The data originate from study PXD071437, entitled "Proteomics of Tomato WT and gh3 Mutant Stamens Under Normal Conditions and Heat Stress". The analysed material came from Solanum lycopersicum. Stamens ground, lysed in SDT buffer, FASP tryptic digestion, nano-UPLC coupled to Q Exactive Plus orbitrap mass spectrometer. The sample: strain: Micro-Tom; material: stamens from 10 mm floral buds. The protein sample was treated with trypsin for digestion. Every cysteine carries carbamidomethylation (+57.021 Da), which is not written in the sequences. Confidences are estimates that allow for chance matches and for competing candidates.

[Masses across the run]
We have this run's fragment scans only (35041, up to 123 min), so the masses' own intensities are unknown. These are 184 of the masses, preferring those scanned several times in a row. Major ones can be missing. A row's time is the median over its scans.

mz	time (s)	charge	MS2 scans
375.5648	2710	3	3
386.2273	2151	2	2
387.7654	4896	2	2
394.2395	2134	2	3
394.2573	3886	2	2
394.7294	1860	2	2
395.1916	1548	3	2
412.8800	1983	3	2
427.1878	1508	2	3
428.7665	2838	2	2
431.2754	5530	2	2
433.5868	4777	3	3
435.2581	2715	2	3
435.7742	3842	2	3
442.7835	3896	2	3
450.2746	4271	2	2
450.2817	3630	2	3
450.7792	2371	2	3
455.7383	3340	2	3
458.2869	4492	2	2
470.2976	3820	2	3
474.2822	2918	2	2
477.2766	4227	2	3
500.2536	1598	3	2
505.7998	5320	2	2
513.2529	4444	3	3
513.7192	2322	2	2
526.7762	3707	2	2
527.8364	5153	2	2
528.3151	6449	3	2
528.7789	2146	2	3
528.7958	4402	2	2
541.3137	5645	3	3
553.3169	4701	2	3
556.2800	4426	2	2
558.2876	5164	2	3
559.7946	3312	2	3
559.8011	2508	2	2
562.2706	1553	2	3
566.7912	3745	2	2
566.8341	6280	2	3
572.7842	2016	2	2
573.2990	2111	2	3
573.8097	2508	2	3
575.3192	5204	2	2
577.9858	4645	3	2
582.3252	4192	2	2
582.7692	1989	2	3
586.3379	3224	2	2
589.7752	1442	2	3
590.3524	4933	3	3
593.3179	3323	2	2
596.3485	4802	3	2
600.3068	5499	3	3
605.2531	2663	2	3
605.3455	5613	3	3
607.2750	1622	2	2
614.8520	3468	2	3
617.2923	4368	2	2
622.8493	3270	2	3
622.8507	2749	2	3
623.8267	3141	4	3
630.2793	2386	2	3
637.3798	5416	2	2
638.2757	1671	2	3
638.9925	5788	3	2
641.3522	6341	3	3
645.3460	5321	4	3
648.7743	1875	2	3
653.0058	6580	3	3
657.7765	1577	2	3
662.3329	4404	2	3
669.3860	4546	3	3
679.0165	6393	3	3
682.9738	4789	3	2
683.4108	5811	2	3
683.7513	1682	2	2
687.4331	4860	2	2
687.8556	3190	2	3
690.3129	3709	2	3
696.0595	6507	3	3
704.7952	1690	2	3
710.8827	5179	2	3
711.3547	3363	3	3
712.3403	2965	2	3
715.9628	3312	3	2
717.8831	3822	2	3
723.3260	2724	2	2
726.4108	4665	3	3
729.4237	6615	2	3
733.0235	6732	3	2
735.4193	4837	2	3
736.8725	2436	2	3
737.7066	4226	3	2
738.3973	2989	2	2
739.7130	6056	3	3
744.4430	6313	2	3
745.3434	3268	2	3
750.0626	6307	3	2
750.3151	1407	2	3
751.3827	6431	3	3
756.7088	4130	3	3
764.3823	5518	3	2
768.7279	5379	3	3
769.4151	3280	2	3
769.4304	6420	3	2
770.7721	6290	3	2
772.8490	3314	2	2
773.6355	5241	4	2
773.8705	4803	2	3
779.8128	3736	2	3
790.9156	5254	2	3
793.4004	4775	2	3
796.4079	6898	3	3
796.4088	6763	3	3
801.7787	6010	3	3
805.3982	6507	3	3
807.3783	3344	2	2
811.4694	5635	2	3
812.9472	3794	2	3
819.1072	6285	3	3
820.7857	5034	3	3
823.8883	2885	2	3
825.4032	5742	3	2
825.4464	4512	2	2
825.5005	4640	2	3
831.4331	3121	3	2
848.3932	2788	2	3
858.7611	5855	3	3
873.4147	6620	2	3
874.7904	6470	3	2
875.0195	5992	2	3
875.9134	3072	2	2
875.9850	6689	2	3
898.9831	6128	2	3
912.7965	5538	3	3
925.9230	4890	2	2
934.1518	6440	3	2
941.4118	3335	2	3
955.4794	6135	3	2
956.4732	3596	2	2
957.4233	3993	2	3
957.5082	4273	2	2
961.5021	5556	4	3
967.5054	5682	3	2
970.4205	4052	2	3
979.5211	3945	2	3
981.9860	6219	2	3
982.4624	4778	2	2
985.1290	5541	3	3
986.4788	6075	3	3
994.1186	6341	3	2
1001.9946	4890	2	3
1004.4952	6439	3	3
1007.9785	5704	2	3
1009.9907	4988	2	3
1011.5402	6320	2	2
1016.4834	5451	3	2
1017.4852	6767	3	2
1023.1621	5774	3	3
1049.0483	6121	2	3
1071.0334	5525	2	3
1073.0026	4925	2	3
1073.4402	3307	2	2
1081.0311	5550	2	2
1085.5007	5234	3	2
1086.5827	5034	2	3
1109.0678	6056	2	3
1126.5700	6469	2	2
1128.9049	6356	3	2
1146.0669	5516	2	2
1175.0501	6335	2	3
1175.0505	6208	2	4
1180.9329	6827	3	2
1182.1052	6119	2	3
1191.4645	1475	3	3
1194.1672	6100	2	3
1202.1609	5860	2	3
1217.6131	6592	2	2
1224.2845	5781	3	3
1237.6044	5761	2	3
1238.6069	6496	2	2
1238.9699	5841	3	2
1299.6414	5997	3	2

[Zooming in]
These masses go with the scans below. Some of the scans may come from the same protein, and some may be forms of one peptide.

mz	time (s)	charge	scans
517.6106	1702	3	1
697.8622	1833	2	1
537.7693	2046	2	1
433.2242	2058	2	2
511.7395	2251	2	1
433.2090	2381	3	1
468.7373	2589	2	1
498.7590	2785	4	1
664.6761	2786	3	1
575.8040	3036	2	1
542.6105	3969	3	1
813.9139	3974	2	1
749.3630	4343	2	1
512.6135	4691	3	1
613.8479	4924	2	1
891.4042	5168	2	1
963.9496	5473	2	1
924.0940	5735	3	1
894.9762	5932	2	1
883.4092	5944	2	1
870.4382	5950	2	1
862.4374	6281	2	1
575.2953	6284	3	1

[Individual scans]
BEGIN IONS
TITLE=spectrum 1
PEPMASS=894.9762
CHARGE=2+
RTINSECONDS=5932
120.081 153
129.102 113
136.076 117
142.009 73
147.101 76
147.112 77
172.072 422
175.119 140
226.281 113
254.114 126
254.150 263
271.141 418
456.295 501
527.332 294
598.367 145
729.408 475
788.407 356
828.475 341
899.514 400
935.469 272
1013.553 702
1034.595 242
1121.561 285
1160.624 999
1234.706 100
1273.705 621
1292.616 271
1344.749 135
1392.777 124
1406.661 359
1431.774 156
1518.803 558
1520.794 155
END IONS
Fragment annotation: y1 at 175.12, y4 at 456.30, y5 at 527.33, y6 at 598.37, y7 at 729.41, y8 at 828.48, y9 at 899.51, y10 at 1013.55, y11 at 1160.62, y12 at 1273.71, y13 at 1344.75, y14 at 1431.77, y15 at 1518.80, b2 at 172.07, b3 at 271.14, b3-NH3 at 254.11, imm F at 120.08
Sequence: NGVSSALFNAVMAAPALR
Confidence: near certain
Protein: PROP1-like PPR domain-containing protein (LOC778342, A0A3Q7J6U5)

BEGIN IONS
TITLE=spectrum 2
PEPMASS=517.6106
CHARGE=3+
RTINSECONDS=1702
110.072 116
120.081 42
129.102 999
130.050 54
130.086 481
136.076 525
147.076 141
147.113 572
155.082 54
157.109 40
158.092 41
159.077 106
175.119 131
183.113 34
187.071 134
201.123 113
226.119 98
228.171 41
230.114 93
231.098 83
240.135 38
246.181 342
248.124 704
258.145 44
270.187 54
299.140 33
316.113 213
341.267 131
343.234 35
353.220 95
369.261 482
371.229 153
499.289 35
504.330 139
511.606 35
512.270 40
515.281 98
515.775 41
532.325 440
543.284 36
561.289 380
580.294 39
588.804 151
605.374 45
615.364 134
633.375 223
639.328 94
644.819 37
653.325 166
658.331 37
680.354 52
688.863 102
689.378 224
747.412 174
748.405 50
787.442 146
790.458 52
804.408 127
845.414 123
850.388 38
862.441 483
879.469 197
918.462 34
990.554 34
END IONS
Fragment annotation: y1 at 147.11, y2 at 246.18, y5 at 561.29, y6 at 689.38, y7 at 804.41, y8 at 918.46, b3 at 369.26, b4 at 532.33, b5 at 633.38, b6 at 747.41, b7 at 862.44, b10++ at 588.80, b11++ at 653.33, y1-H2O at 129.10, y1-NH3 at 130.09, y2-H2O at 228.17, y12-H2O++ at 688.86, b5-H2O at 615.36, b7-NH3 at 845.41, b9-H2O++ at 515.28, b9-NH3++ at 515.78, b10-NH3++ at 580.29, b11-NH3++ at 644.82, a3 at 341.27, a4 at 504.33, a5 at 605.37, parent-H2O+++ at 511.61, internal GE-CO at 159.08, internal GE at 187.07, internal GEE at 316.11, imm Y at 136.08
Sequence: RLVYTNDKGEEVK
Confidence: near certain
Protein: Ferredoxin--NADP reductase, chloroplastic (LOC101261284, A0A3Q7F8X2)

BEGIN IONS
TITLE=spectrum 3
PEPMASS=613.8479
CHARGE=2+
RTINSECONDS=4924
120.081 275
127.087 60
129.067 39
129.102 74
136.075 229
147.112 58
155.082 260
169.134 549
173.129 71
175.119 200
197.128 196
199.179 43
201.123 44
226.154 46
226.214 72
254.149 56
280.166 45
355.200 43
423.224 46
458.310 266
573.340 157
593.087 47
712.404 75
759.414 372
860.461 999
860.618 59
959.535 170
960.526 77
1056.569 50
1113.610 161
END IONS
Fragment annotation: y1 at 175.12, y4 at 458.31, y5 at 573.34, y6 at 759.41, y7 at 860.46, y8 at 959.54, y9 at 1056.57, y10 at 1113.61, internal GP-CO at 127.09, internal GP at 155.08, internal PV-CO at 169.13, internal VT-CO at 173.13, internal PV at 197.13, internal VT at 201.12, internal GPV at 254.15, internal GPVT at 355.20
Sequence: IGPVTWDALVR
Confidence: near certain
Protein: PROP1-like PPR domain-containing protein (LOC778342, A0A3Q7J6U5)

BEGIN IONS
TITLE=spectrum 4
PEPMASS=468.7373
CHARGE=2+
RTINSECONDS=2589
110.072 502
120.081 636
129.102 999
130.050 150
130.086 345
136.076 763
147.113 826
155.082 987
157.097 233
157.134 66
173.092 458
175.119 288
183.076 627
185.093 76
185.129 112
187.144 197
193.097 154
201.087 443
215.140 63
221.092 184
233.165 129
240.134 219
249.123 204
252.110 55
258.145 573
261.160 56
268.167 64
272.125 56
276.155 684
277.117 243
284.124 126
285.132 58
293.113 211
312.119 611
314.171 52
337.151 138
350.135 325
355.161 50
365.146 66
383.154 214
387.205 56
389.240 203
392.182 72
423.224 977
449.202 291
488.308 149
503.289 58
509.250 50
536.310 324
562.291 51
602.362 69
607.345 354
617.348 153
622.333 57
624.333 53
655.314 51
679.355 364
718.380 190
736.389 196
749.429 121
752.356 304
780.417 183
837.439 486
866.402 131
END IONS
Fragment annotation: y1 at 147.11, y2 at 276.16, y3 at 423.22, y4 at 536.31, y5 at 607.35, y6 at 736.39, b2 at 201.09, y1-H2O at 129.10, y1-NH3 at 130.09, y2-H2O at 258.15, y6-H2O at 718.38, b2-H2O at 183.08, b3-H2O at 312.12, b4-H2O at 383.15, a2 at 173.09, internal AI-CO at 157.13, internal AI at 185.13, internal IF-CO at 233.17, internal FE-CO at 249.12, internal IF at 261.16, internal AEA at 272.13, internal FE at 277.12, internal EAI at 314.17, imm F at 120.08
Sequence: EAEAIFEK
Confidence: near certain
Protein: PROP1-like PPR domain-containing protein (LOC778342, A0A3Q7J6U5)

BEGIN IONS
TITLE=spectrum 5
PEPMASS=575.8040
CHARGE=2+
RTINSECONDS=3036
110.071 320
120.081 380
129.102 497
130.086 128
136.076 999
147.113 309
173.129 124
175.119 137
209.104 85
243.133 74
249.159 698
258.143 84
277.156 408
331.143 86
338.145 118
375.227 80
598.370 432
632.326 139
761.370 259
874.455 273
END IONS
Fragment annotation: y1 at 147.11, y3 at 375.23, y6 at 632.33, y7 at 761.37, y8 at 874.46, b2 at 277.16, y1-H2O at 129.10, y1-NH3 at 130.09, y2-H2O at 258.14, a2 at 249.16, internal IE at 243.13, imm Y at 136.08
Sequence: LYIEAGEVEK
Confidence: near certain
Protein: PROP1-like PPR domain-containing protein (LOC778342, A0A3Q7J6U5)

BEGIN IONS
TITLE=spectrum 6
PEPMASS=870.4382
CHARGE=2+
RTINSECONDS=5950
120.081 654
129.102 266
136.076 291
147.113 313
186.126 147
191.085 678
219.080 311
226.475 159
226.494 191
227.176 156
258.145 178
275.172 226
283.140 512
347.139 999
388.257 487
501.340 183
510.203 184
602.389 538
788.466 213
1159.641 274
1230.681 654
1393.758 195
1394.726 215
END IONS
Fragment annotation: y1 at 147.11, y2 at 275.17, y3 at 388.26, y4 at 501.34, y5 at 602.39, y6 at 788.47, y9 at 1159.64, y10 at 1230.68, b2 at 219.08, b3 at 347.14, b4 at 510.20, y1-H2O at 129.10, y2-NH3 at 258.15, b3-CH4SO at 283.14, a2 at 191.09, internal LL at 227.18, imm Y at 136.08
Sequence: M[+15.9949]AQYAEELWTLLQK
Confidence: near certain
Protein: Ferredoxin--NADP reductase, chloroplastic (LOC101261284, A0A3Q7F8X2)

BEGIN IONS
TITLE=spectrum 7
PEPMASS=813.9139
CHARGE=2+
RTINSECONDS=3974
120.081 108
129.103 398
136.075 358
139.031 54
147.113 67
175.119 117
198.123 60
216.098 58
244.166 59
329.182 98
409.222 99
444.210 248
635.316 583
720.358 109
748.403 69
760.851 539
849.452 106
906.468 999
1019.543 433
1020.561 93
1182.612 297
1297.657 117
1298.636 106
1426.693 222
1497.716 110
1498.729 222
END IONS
Fragment annotation: y1 at 175.12, y3 at 409.22, y5 at 635.32, y6 at 748.40, y7 at 849.45, y8 at 906.47, y9 at 1019.54, y10 at 1182.61, y11 at 1297.66, y12 at 1426.69, y13 at 1497.72, b3 at 329.18, b4 at 444.21, b6 at 720.36, imm F at 120.08, imm Y at 136.08, y13 iso1 at 1498.73
Sequence: KAEDYIGTIPESFR via the M+1 peak
Confidence: near certain
Protein: PROP1-like PPR domain-containing protein (LOC778342, A0A3Q7J6U5)

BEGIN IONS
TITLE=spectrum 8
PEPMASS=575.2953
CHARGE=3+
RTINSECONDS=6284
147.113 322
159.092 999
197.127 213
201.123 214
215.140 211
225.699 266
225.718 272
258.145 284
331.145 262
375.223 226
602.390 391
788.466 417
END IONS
Relative to scan 6, the neutral mass is about 16.00 Da lighter. Recurring here: that scan's y1, y5 and y6. Shifted by that mass: scan 6's b3 to 331.15.
Fragment annotation: y1 at 147.11, y5 at 602.39, y6 at 788.47, b3 at 331.15, y2-NH3 at 258.15, internal TL-H2O at 197.13, internal TL at 215.14, imm W at 159.09
Sequence: MAQYAEELWTLLQK
Confidence: very likely
Protein: Ferredoxin--NADP reductase, chloroplastic (LOC101261284, A0A3Q7F8X2)

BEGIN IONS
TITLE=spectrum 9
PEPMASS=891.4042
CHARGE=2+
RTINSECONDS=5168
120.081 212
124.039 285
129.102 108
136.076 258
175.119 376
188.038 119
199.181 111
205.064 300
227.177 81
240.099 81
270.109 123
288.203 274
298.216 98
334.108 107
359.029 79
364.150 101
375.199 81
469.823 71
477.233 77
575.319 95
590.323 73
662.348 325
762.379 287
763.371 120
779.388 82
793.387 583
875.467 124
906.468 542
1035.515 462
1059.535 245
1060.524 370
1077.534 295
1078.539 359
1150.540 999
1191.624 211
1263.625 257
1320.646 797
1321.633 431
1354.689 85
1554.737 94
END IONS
Fragment annotation: y1 at 175.12, y3 at 375.20, y5 at 575.32, y6 at 662.35, y7 at 793.39, y8 at 906.47, y9 at 1035.52, y10 at 1150.54, y11 at 1263.63, y12 at 1320.65, b2 at 205.06, b3 at 334.11, b3-CH4SO at 270.11
Sequence: GM[+15.9949]EQGIDEIMSSLAER
Confidence: near certain
Protein: Ferredoxin--NADP reductase, chloroplastic (LOC101261284, A0A3Q7F8X2)

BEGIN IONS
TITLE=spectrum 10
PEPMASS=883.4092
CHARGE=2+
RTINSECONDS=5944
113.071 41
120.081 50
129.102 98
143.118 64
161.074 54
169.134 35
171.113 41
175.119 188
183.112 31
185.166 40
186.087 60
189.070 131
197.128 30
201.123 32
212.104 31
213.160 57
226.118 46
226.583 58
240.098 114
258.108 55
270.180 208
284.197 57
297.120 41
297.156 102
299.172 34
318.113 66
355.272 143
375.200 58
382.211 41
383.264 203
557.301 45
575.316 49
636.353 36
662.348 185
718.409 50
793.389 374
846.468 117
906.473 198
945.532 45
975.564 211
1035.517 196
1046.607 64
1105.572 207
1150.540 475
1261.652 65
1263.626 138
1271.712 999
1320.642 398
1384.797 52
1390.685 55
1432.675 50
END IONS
Against scan 9, the neutral mass is about 15.99 Da lighter. Shared peaks include scan 9's y5, y6, y7, y8, y9, y10, y11 and y12. Moved by the same mass: scan 9's b2 to 189.07, b3 to 318.11.
Fragment annotation: y1 at 175.12, y3 at 375.20, y5 at 575.32, y6 at 662.35, y7 at 793.39, y8 at 906.47, y9 at 1035.52, y10 at 1150.54, y11 at 1263.63, y12 at 1320.64, b2 at 189.07, b3 at 318.11, y5-H2O at 557.30, a2 at 161.07, internal GI-CO at 143.12, internal GI at 171.11, internal SL-H2O at 183.11, internal QG at 186.09, internal SL at 201.12, internal EQ-H2O at 240.10, internal EQ at 258.11, internal QGI at 299.17
Sequence: GMEQGIDEIMSSLAER
Confidence: near certain
Protein: Ferredoxin--NADP reductase, chloroplastic (LOC101261284, A0A3Q7F8X2)
Likely also present: VLGIIPQAPVLFSGTVR [z=2] - b2 at 213.16, b3 at 270.18, b4 at 383.26, y9 at 975.56, y10 at 1046.61, y12 at 1271.71, y13 at 1384.80

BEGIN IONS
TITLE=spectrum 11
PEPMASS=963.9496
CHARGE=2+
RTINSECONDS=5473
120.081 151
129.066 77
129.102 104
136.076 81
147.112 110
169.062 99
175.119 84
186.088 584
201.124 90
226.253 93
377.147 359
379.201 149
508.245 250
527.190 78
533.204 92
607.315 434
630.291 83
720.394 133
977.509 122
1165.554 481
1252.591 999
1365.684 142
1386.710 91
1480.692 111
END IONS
Fragment annotation: y1 at 147.11, y3 at 379.20, y4 at 508.25, y5 at 607.32, y6 at 720.39, y8 at 977.51, y10 at 1165.55, y11 at 1252.59, y12 at 1365.68, y13 at 1480.69, b2 at 186.09, y1-H2O at 129.10, b2-NH3 at 169.06, internal IS at 201.12, internal FND at 377.15, imm F at 120.08
Sequence: GQFNDISGMEQIVETMK
Confidence: near certain
Protein: PROP1-like PPR domain-containing protein (LOC778342, A0A3Q7J6U5)

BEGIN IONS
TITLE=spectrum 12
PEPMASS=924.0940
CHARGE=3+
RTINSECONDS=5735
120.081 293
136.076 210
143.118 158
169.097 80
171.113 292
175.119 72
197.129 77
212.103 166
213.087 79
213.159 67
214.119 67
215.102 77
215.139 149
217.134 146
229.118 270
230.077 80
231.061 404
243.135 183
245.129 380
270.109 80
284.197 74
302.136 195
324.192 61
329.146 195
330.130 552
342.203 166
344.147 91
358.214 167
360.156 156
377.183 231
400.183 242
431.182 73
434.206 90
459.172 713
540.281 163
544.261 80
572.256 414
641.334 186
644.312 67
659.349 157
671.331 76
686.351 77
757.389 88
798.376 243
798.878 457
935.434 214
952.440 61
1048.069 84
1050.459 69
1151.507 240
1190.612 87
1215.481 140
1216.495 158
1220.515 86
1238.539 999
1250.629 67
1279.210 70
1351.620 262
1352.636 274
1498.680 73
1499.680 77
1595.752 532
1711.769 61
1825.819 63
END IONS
Fragment annotation: -
Sequence: no reliable match

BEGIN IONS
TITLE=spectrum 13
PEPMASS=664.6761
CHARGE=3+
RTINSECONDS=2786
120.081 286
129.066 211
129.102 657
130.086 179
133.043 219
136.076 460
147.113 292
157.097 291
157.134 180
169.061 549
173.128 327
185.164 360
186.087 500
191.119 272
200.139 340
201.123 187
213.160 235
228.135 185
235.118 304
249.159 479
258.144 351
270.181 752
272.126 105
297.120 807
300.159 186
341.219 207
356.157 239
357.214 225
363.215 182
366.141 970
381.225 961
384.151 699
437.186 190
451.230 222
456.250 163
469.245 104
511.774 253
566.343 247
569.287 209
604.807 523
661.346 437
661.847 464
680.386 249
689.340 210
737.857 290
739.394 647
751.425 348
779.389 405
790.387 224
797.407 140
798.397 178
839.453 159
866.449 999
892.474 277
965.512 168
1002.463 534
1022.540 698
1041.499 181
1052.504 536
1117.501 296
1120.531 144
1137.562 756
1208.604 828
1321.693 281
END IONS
Fragment annotation: y1 at 147.11, y3 at 381.23, y3++ at 191.12, y5 at 566.34, y6 at 680.39, y7 at 751.43, y8 at 866.45, y9 at 965.51, y10 at 1022.54, y10++ at 511.77, y11 at 1137.56, y11++ at 569.29, y12 at 1208.60, y12++ at 604.81, y13 at 1321.69, y13++ at 661.35, y15++ at 739.39, y17++ at 839.45, y1-H2O at 129.10, y1-NH3 at 130.09, y3-H2O at 363.22, y11-NH3 at 1120.53, b2-H2O at 169.06, b3-H2O at 297.12, b4-H2O at 384.15, b17-H2O++ at 797.41, internal GV at 157.10, internal SI-CO at 173.13, internal VI-CO at 185.16, internal GQ at 186.09, internal SI at 201.12, internal VI at 213.16, internal PH at 235.12, internal SIG at 258.14, internal IGV at 270.18, internal DGV at 272.13, internal IAD at 300.16, internal GVIA at 341.22, internal SIGV at 357.21, y13++ iso1 at 661.85
Sequence: EGQSIGVIADGVDANGKPHK
Confidence: near certain
Protein: Ferredoxin--NADP reductase, chloroplastic (LOC101261284, A0A3Q7F8X2)

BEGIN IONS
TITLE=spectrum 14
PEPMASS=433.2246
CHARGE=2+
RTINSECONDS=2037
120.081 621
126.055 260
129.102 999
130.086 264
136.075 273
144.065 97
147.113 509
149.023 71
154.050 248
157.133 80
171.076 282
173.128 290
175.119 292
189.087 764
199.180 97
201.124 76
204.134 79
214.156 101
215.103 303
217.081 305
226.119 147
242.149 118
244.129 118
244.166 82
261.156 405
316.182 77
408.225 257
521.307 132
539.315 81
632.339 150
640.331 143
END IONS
Fragment annotation: y1 at 147.11, y2 at 261.16, y3 at 408.23, y4 at 521.31, b2 at 217.08, y1-H2O at 129.10, y1-NH3 at 130.09, y2-NH3 at 244.13, y5-NH3 at 632.34, a2 at 189.09, internal QI-CO at 214.16, internal QI at 242.15, imm F at 120.08
Sequence: SEQIFNK
Confidence: very likely
Protein: PROP1-like PPR domain-containing protein (LOC778342, A0A3Q7J6U5)

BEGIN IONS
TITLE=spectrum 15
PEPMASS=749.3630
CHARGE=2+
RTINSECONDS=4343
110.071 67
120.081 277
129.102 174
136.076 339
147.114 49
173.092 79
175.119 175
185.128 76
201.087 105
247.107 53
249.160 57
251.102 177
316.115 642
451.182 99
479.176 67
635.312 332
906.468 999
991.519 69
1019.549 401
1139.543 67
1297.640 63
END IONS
Fragment annotation: y1 at 175.12, y5 at 635.31, y8 at 906.47, y9 at 1019.55, y11 at 1297.64, b2 at 201.09, b3 at 316.12, b4 at 479.18, a2 at 173.09, a4 at 451.18, imm F at 120.08, imm Y at 136.08
Sequence: AEDYIGTIPESFR
Confidence: near certain
Protein: PROP1-like PPR domain-containing protein (LOC778342, A0A3Q7J6U5)

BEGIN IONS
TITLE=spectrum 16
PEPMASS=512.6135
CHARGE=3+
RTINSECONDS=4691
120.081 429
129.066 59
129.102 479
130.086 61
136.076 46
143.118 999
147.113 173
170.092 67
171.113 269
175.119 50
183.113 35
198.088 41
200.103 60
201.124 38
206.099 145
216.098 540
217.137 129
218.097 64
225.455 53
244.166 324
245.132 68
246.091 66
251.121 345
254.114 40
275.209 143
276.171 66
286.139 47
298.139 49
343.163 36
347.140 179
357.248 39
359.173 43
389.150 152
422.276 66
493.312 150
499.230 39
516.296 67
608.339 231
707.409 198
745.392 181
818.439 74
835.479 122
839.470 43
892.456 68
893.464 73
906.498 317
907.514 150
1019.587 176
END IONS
Fragment annotation: y1 at 147.11, y2 at 275.21, y3 at 422.28, y4 at 493.31, y5 at 608.34, y6 at 707.41, y8 at 906.50, y9 at 1019.59, b2 at 171.11, y1-H2O at 129.10, y1-NH3 at 130.09, y7-NH3 at 818.44, b5-H2O at 499.23, a2 at 143.12, a3 at 244.17, internal TN-H2O at 198.09, internal AQ at 200.10, internal TN at 216.10, internal ML-CO at 217.14, internal NM-CO at 218.10, internal ML at 245.13, internal NM at 246.09, internal FK at 276.17, internal VDA at 286.14, internal QVD at 343.16, internal TNM at 347.14, internal NML at 359.17, imm F at 120.08
Sequence: GLTNMLAQVDAFKK
Confidence: near certain
Protein: PROP1-like PPR domain-containing protein (LOC778342, A0A3Q7J6U5)

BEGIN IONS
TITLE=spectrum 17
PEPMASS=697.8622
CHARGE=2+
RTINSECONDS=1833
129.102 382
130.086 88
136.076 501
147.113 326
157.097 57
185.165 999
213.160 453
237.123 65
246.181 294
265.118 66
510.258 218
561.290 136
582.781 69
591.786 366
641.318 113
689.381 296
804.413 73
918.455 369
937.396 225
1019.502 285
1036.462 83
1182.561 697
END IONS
Compared with scan 2, the neutral mass is about 156.10 Da lighter. Recurring here: scan 2's y1, y2, y5, y6, y7 and y8. Shifted by that mass: that scan's b3 to 213.16 (b2 here).
Fragment annotation: y1 at 147.11, y2 at 246.18, y5 at 561.29, y6 at 689.38, y7 at 804.41, y8 at 918.46, y9 at 1019.50, y9++ at 510.26, y10 at 1182.56, y10++ at 591.79, y11++ at 641.32, b2 at 213.16, y1-H2O at 129.10, y1-NH3 at 130.09, y10-H2O++ at 582.78, a2 at 185.17, internal YT-CO at 237.12, internal YT at 265.12, imm Y at 136.08
Sequence: LVYTNDKGEEVK
Confidence: near certain
Protein: Ferredoxin--NADP reductase, chloroplastic (LOC101261284, A0A3Q7F8X2)

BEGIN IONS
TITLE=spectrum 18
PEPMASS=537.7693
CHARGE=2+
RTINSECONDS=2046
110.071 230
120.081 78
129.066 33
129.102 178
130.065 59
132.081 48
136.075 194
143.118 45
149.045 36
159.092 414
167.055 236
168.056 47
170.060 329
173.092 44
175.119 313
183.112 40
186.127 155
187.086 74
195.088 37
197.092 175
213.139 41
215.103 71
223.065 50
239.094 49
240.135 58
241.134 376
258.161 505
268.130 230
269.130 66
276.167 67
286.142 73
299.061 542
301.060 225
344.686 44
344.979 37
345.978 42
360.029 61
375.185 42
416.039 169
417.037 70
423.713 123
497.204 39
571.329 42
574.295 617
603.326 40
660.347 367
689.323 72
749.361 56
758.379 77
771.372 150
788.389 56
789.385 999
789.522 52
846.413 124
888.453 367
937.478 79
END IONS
Fragment annotation: y1 at 175.12, y2 at 276.17, y5 at 603.33, y6 at 660.35, y7 at 789.39, y8 at 888.45, y7-H2O at 771.37, a2 at 258.16, internal VEG-H2O at 268.13, internal VEG at 286.14, imm W at 159.09
Sequence: WVEGNNVTR
Confidence: near certain
Protein: PROP1-like PPR domain-containing protein (LOC778342, A0A3Q7J6U5)

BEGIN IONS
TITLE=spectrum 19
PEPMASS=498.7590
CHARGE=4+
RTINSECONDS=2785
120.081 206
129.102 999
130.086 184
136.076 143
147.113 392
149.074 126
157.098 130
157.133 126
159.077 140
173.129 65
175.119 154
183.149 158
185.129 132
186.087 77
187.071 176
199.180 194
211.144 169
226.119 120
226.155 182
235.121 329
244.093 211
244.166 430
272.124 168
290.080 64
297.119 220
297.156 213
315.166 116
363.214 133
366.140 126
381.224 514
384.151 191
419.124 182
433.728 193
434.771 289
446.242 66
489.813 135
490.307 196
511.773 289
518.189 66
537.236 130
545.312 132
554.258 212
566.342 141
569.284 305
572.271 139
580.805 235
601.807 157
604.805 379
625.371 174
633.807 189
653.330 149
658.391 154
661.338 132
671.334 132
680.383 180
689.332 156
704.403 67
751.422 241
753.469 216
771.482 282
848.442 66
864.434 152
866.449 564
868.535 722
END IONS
The same neutral mass as scan 13, in a different charge state and at about the same time. The peaks in common include scan 13's y3, y5, y6, y7, y8, y10++, y11++ and y12++.
Fragment annotation: y1 at 147.11, y3 at 381.22, y5 at 566.34, y6 at 680.38, y7 at 751.42, y8 at 866.45, y8++ at 433.73, y10++ at 511.77, y11++ at 569.28, y12++ at 604.81, b2 at 187.07, b6 at 572.27, b7 at 671.33, y1-H2O at 129.10, y1-NH3 at 130.09, y3-H2O at 363.21, y8-H2O at 848.44, b3-H2O at 297.12, b4-H2O at 384.15, b6-H2O at 554.26, b7-H2O at 653.33, a2 at 159.08, internal ADG at 244.09, internal DGV at 272.12
Sequence: EGQSIGVIADGVDANGKPHK
Confidence: near certain
Protein: Ferredoxin--NADP reductase, chloroplastic (LOC101261284, A0A3Q7F8X2)

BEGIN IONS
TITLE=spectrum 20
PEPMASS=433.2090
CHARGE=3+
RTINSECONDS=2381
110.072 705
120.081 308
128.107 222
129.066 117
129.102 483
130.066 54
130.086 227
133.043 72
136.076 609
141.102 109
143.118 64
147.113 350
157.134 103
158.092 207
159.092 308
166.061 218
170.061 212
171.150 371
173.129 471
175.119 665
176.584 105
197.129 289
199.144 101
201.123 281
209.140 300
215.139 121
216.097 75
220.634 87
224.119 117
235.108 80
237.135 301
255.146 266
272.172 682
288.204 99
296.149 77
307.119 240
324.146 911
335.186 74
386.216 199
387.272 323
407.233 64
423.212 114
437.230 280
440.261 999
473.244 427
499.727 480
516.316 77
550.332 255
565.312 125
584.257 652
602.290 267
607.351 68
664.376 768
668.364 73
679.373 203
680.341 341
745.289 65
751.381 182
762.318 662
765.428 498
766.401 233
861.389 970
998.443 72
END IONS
Fragment annotation: y1 at 175.12, y2 at 272.17, y3 at 386.22, y4 at 473.24, y5 at 602.29, y6 at 762.32, y7 at 861.39, y8 at 998.44, y8++ at 499.73, b3 at 437.23, y1-NH3 at 158.09, y2-NH3 at 255.15, y6-NH3 at 745.29, y9-NH3++ at 584.26, internal WHV at 423.21, imm H at 110.07, imm C(cam) at 133.04, imm W at 159.09
Sequence: IWHVCESNPR
Confidence: near certain
Protein: PROP1-like PPR domain-containing protein (LOC778342, A0A3Q7J6U5)

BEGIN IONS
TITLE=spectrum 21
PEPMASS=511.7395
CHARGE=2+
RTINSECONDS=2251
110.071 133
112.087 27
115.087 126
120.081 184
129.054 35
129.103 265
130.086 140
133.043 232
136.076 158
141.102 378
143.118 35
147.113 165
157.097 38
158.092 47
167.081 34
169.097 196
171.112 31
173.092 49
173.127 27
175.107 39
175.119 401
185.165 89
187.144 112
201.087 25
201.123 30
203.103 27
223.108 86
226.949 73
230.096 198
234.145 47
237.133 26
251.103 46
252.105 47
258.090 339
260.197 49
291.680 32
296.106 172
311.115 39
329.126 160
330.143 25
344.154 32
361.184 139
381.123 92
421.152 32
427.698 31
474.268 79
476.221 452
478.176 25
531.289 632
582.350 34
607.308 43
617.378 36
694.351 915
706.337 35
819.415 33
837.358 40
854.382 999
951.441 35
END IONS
Fragment annotation: y1 at 175.12, y3 at 361.18, y4 at 474.27, y5 at 531.29, y6 at 694.35, y7 at 854.38, y7++ at 427.70, y8 at 951.44, y8++ at 476.22, b2 at 169.10, b3 at 329.13, y1-NH3 at 158.09, y3-NH3 at 344.15, y7-NH3 at 837.36, b3-H2O at 311.12, a2 at 141.10, internal GI-CO at 143.12, internal GI at 171.11, internal PC-CO at 230.10, internal PC at 258.09, internal CYG at 381.12, internal PCY at 421.15, internal PCYG at 478.18, imm R-NH3 at 112.09, imm C(cam) at 133.04, imm Y at 136.08
Sequence: APCYGIADR
Confidence: near certain
Protein: PROP1-like PPR domain-containing protein (LOC778342, A0A3Q7J6U5)

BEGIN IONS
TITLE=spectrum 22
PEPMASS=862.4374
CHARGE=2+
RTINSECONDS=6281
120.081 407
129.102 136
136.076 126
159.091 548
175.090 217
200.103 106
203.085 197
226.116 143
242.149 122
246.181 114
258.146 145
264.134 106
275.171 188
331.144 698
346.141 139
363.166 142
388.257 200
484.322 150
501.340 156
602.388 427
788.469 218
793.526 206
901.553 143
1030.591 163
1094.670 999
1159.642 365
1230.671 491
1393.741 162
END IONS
The same neutral mass as scan 8, at another charge and at about the same time. Shared peaks include that scan's b3, y5 and y6.
Fragment annotation: y2 at 275.17, y3 at 388.26, y4 at 501.34, y5 at 602.39, y6 at 788.47, y7 at 901.55, y8 at 1030.59, y9 at 1159.64, y10 at 1230.67, y11 at 1393.74, b2 at 203.09, b3 at 331.14, y1-H2O at 129.10, y2-NH3 at 258.15, a2 at 175.09, internal AQ at 200.10, internal LQ at 242.15, internal AQY at 363.17, imm Y at 136.08, imm W at 159.09
Sequence: MAQYAEELWTLLQK
Confidence: near certain
Protein: Ferredoxin--NADP reductase, chloroplastic (LOC101261284, A0A3Q7F8X2)

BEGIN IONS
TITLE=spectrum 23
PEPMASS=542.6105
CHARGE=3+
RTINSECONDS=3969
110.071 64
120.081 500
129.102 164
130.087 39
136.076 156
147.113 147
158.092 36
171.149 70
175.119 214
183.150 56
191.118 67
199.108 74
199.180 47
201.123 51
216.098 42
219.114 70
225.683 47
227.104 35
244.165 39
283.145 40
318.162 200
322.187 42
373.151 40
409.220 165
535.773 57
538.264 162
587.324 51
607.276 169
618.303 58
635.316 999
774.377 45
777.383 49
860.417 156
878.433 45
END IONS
Against scan 15, the neutral mass is about 128.10 Da heavier. Shared peaks include that scan's y1 and y5. Moved by the same mass: scan 15's b4 to 607.28 (b5 here).
Fragment annotation: y1 at 175.12, y2 at 322.19, y3 at 409.22, y4 at 538.26, y5 at 635.32, y5++ at 318.16, b5 at 607.28, b7 at 777.38, b8 at 878.43, y1-NH3 at 158.09, b8-H2O at 860.42, internal PE-CO at 199.11, internal PE at 227.10, imm F at 120.08, imm Y at 136.08
Sequence: KAEDYIGTIPESFR
Confidence: near certain
Protein: PROP1-like PPR domain-containing protein (LOC778342, A0A3Q7J6U5)

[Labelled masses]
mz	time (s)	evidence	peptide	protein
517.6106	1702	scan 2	RLVYTNDKGEEVK	Ferredoxin--NADP reductase, chloroplastic (A0A3Q7F8X2)
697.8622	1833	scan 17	LVYTNDKGEEVK	Ferredoxin--NADP reductase, chloroplastic (A0A3Q7F8X2)
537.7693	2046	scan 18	WVEGNNVTR	PROP1-like PPR domain-containing protein (A0A3Q7J6U5)
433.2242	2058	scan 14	SEQIFNK	PROP1-like PPR domain-containing protein (A0A3Q7J6U5)
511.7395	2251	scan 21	APCYGIADR	PROP1-like PPR domain-containing protein (A0A3Q7J6U5)
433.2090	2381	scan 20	IWHVCESNPR	PROP1-like PPR domain-containing protein (A0A3Q7J6U5)
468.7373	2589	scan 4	EAEAIFEK	PROP1-like PPR domain-containing protein (A0A3Q7J6U5)
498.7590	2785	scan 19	EGQSIGVIADGVDANGKPHK	Ferredoxin--NADP reductase, chloroplastic (A0A3Q7F8X2)
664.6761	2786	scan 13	EGQSIGVIADGVDANGKPHK	Ferredoxin--NADP reductase, chloroplastic (A0A3Q7F8X2)
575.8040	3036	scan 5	LYIEAGEVEK	PROP1-like PPR domain-containing protein (A0A3Q7J6U5)
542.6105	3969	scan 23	KAEDYIGTIPESFR	PROP1-like PPR domain-containing protein (A0A3Q7J6U5)
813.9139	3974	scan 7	KAEDYIGTIPESFR via the M+1 peak	PROP1-like PPR domain-containing protein (A0A3Q7J6U5)
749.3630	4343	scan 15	AEDYIGTIPESFR	PROP1-like PPR domain-containing protein (A0A3Q7J6U5)
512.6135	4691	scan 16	GLTNMLAQVDAFKK	PROP1-like PPR domain-containing protein (A0A3Q7J6U5)
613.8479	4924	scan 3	IGPVTWDALVR	PROP1-like PPR domain-containing protein (A0A3Q7J6U5)
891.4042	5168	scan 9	GM[+15.9949]EQGIDEIMSSLAER	Ferredoxin--NADP reductase, chloroplastic (A0A3Q7F8X2)
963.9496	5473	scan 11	GQFNDISGMEQIVETMK	PROP1-like PPR domain-containing protein (A0A3Q7J6U5)
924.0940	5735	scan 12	unlabelled	-
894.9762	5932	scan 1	NGVSSALFNAVMAAPALR	PROP1-like PPR domain-containing protein (A0A3Q7J6U5)
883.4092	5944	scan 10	GMEQGIDEIMSSLAER	Ferredoxin--NADP reductase, chloroplastic (A0A3Q7F8X2)
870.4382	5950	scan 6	M[+15.9949]AQYAEELWTLLQK	Ferredoxin--NADP reductase, chloroplastic (A0A3Q7F8X2)
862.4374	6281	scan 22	MAQYAEELWTLLQK	Ferredoxin--NADP reductase, chloroplastic (A0A3Q7F8X2)
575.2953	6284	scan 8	MAQYAEELWTLLQK	Ferredoxin--NADP reductase, chloroplastic (A0A3Q7F8X2)

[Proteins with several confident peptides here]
- Scans 1, 3, 4, 5, 7, 11, 14, 15, 16, 18, 20, 21 and 23: 12 peptides of PROP1-like PPR domain-containing protein (LOC778342, A0A3Q7J6U5). These scans cover residues 155-172, 180-188, 242-255, 276-282, 337-353, 418-427, 446-453, 496-516, 584-592 and 603-616 of its 624 residues.
- Scans 2, 6, 8, 9, 10, 13, 17, 19 and 22: 5 peptides of Ferredoxin--NADP reductase, chloroplastic (LOC101261284, A0A3Q7F8X2). These scans cover residues 120-139, 165-177, 299-312 and 324-339 of its 362 residues.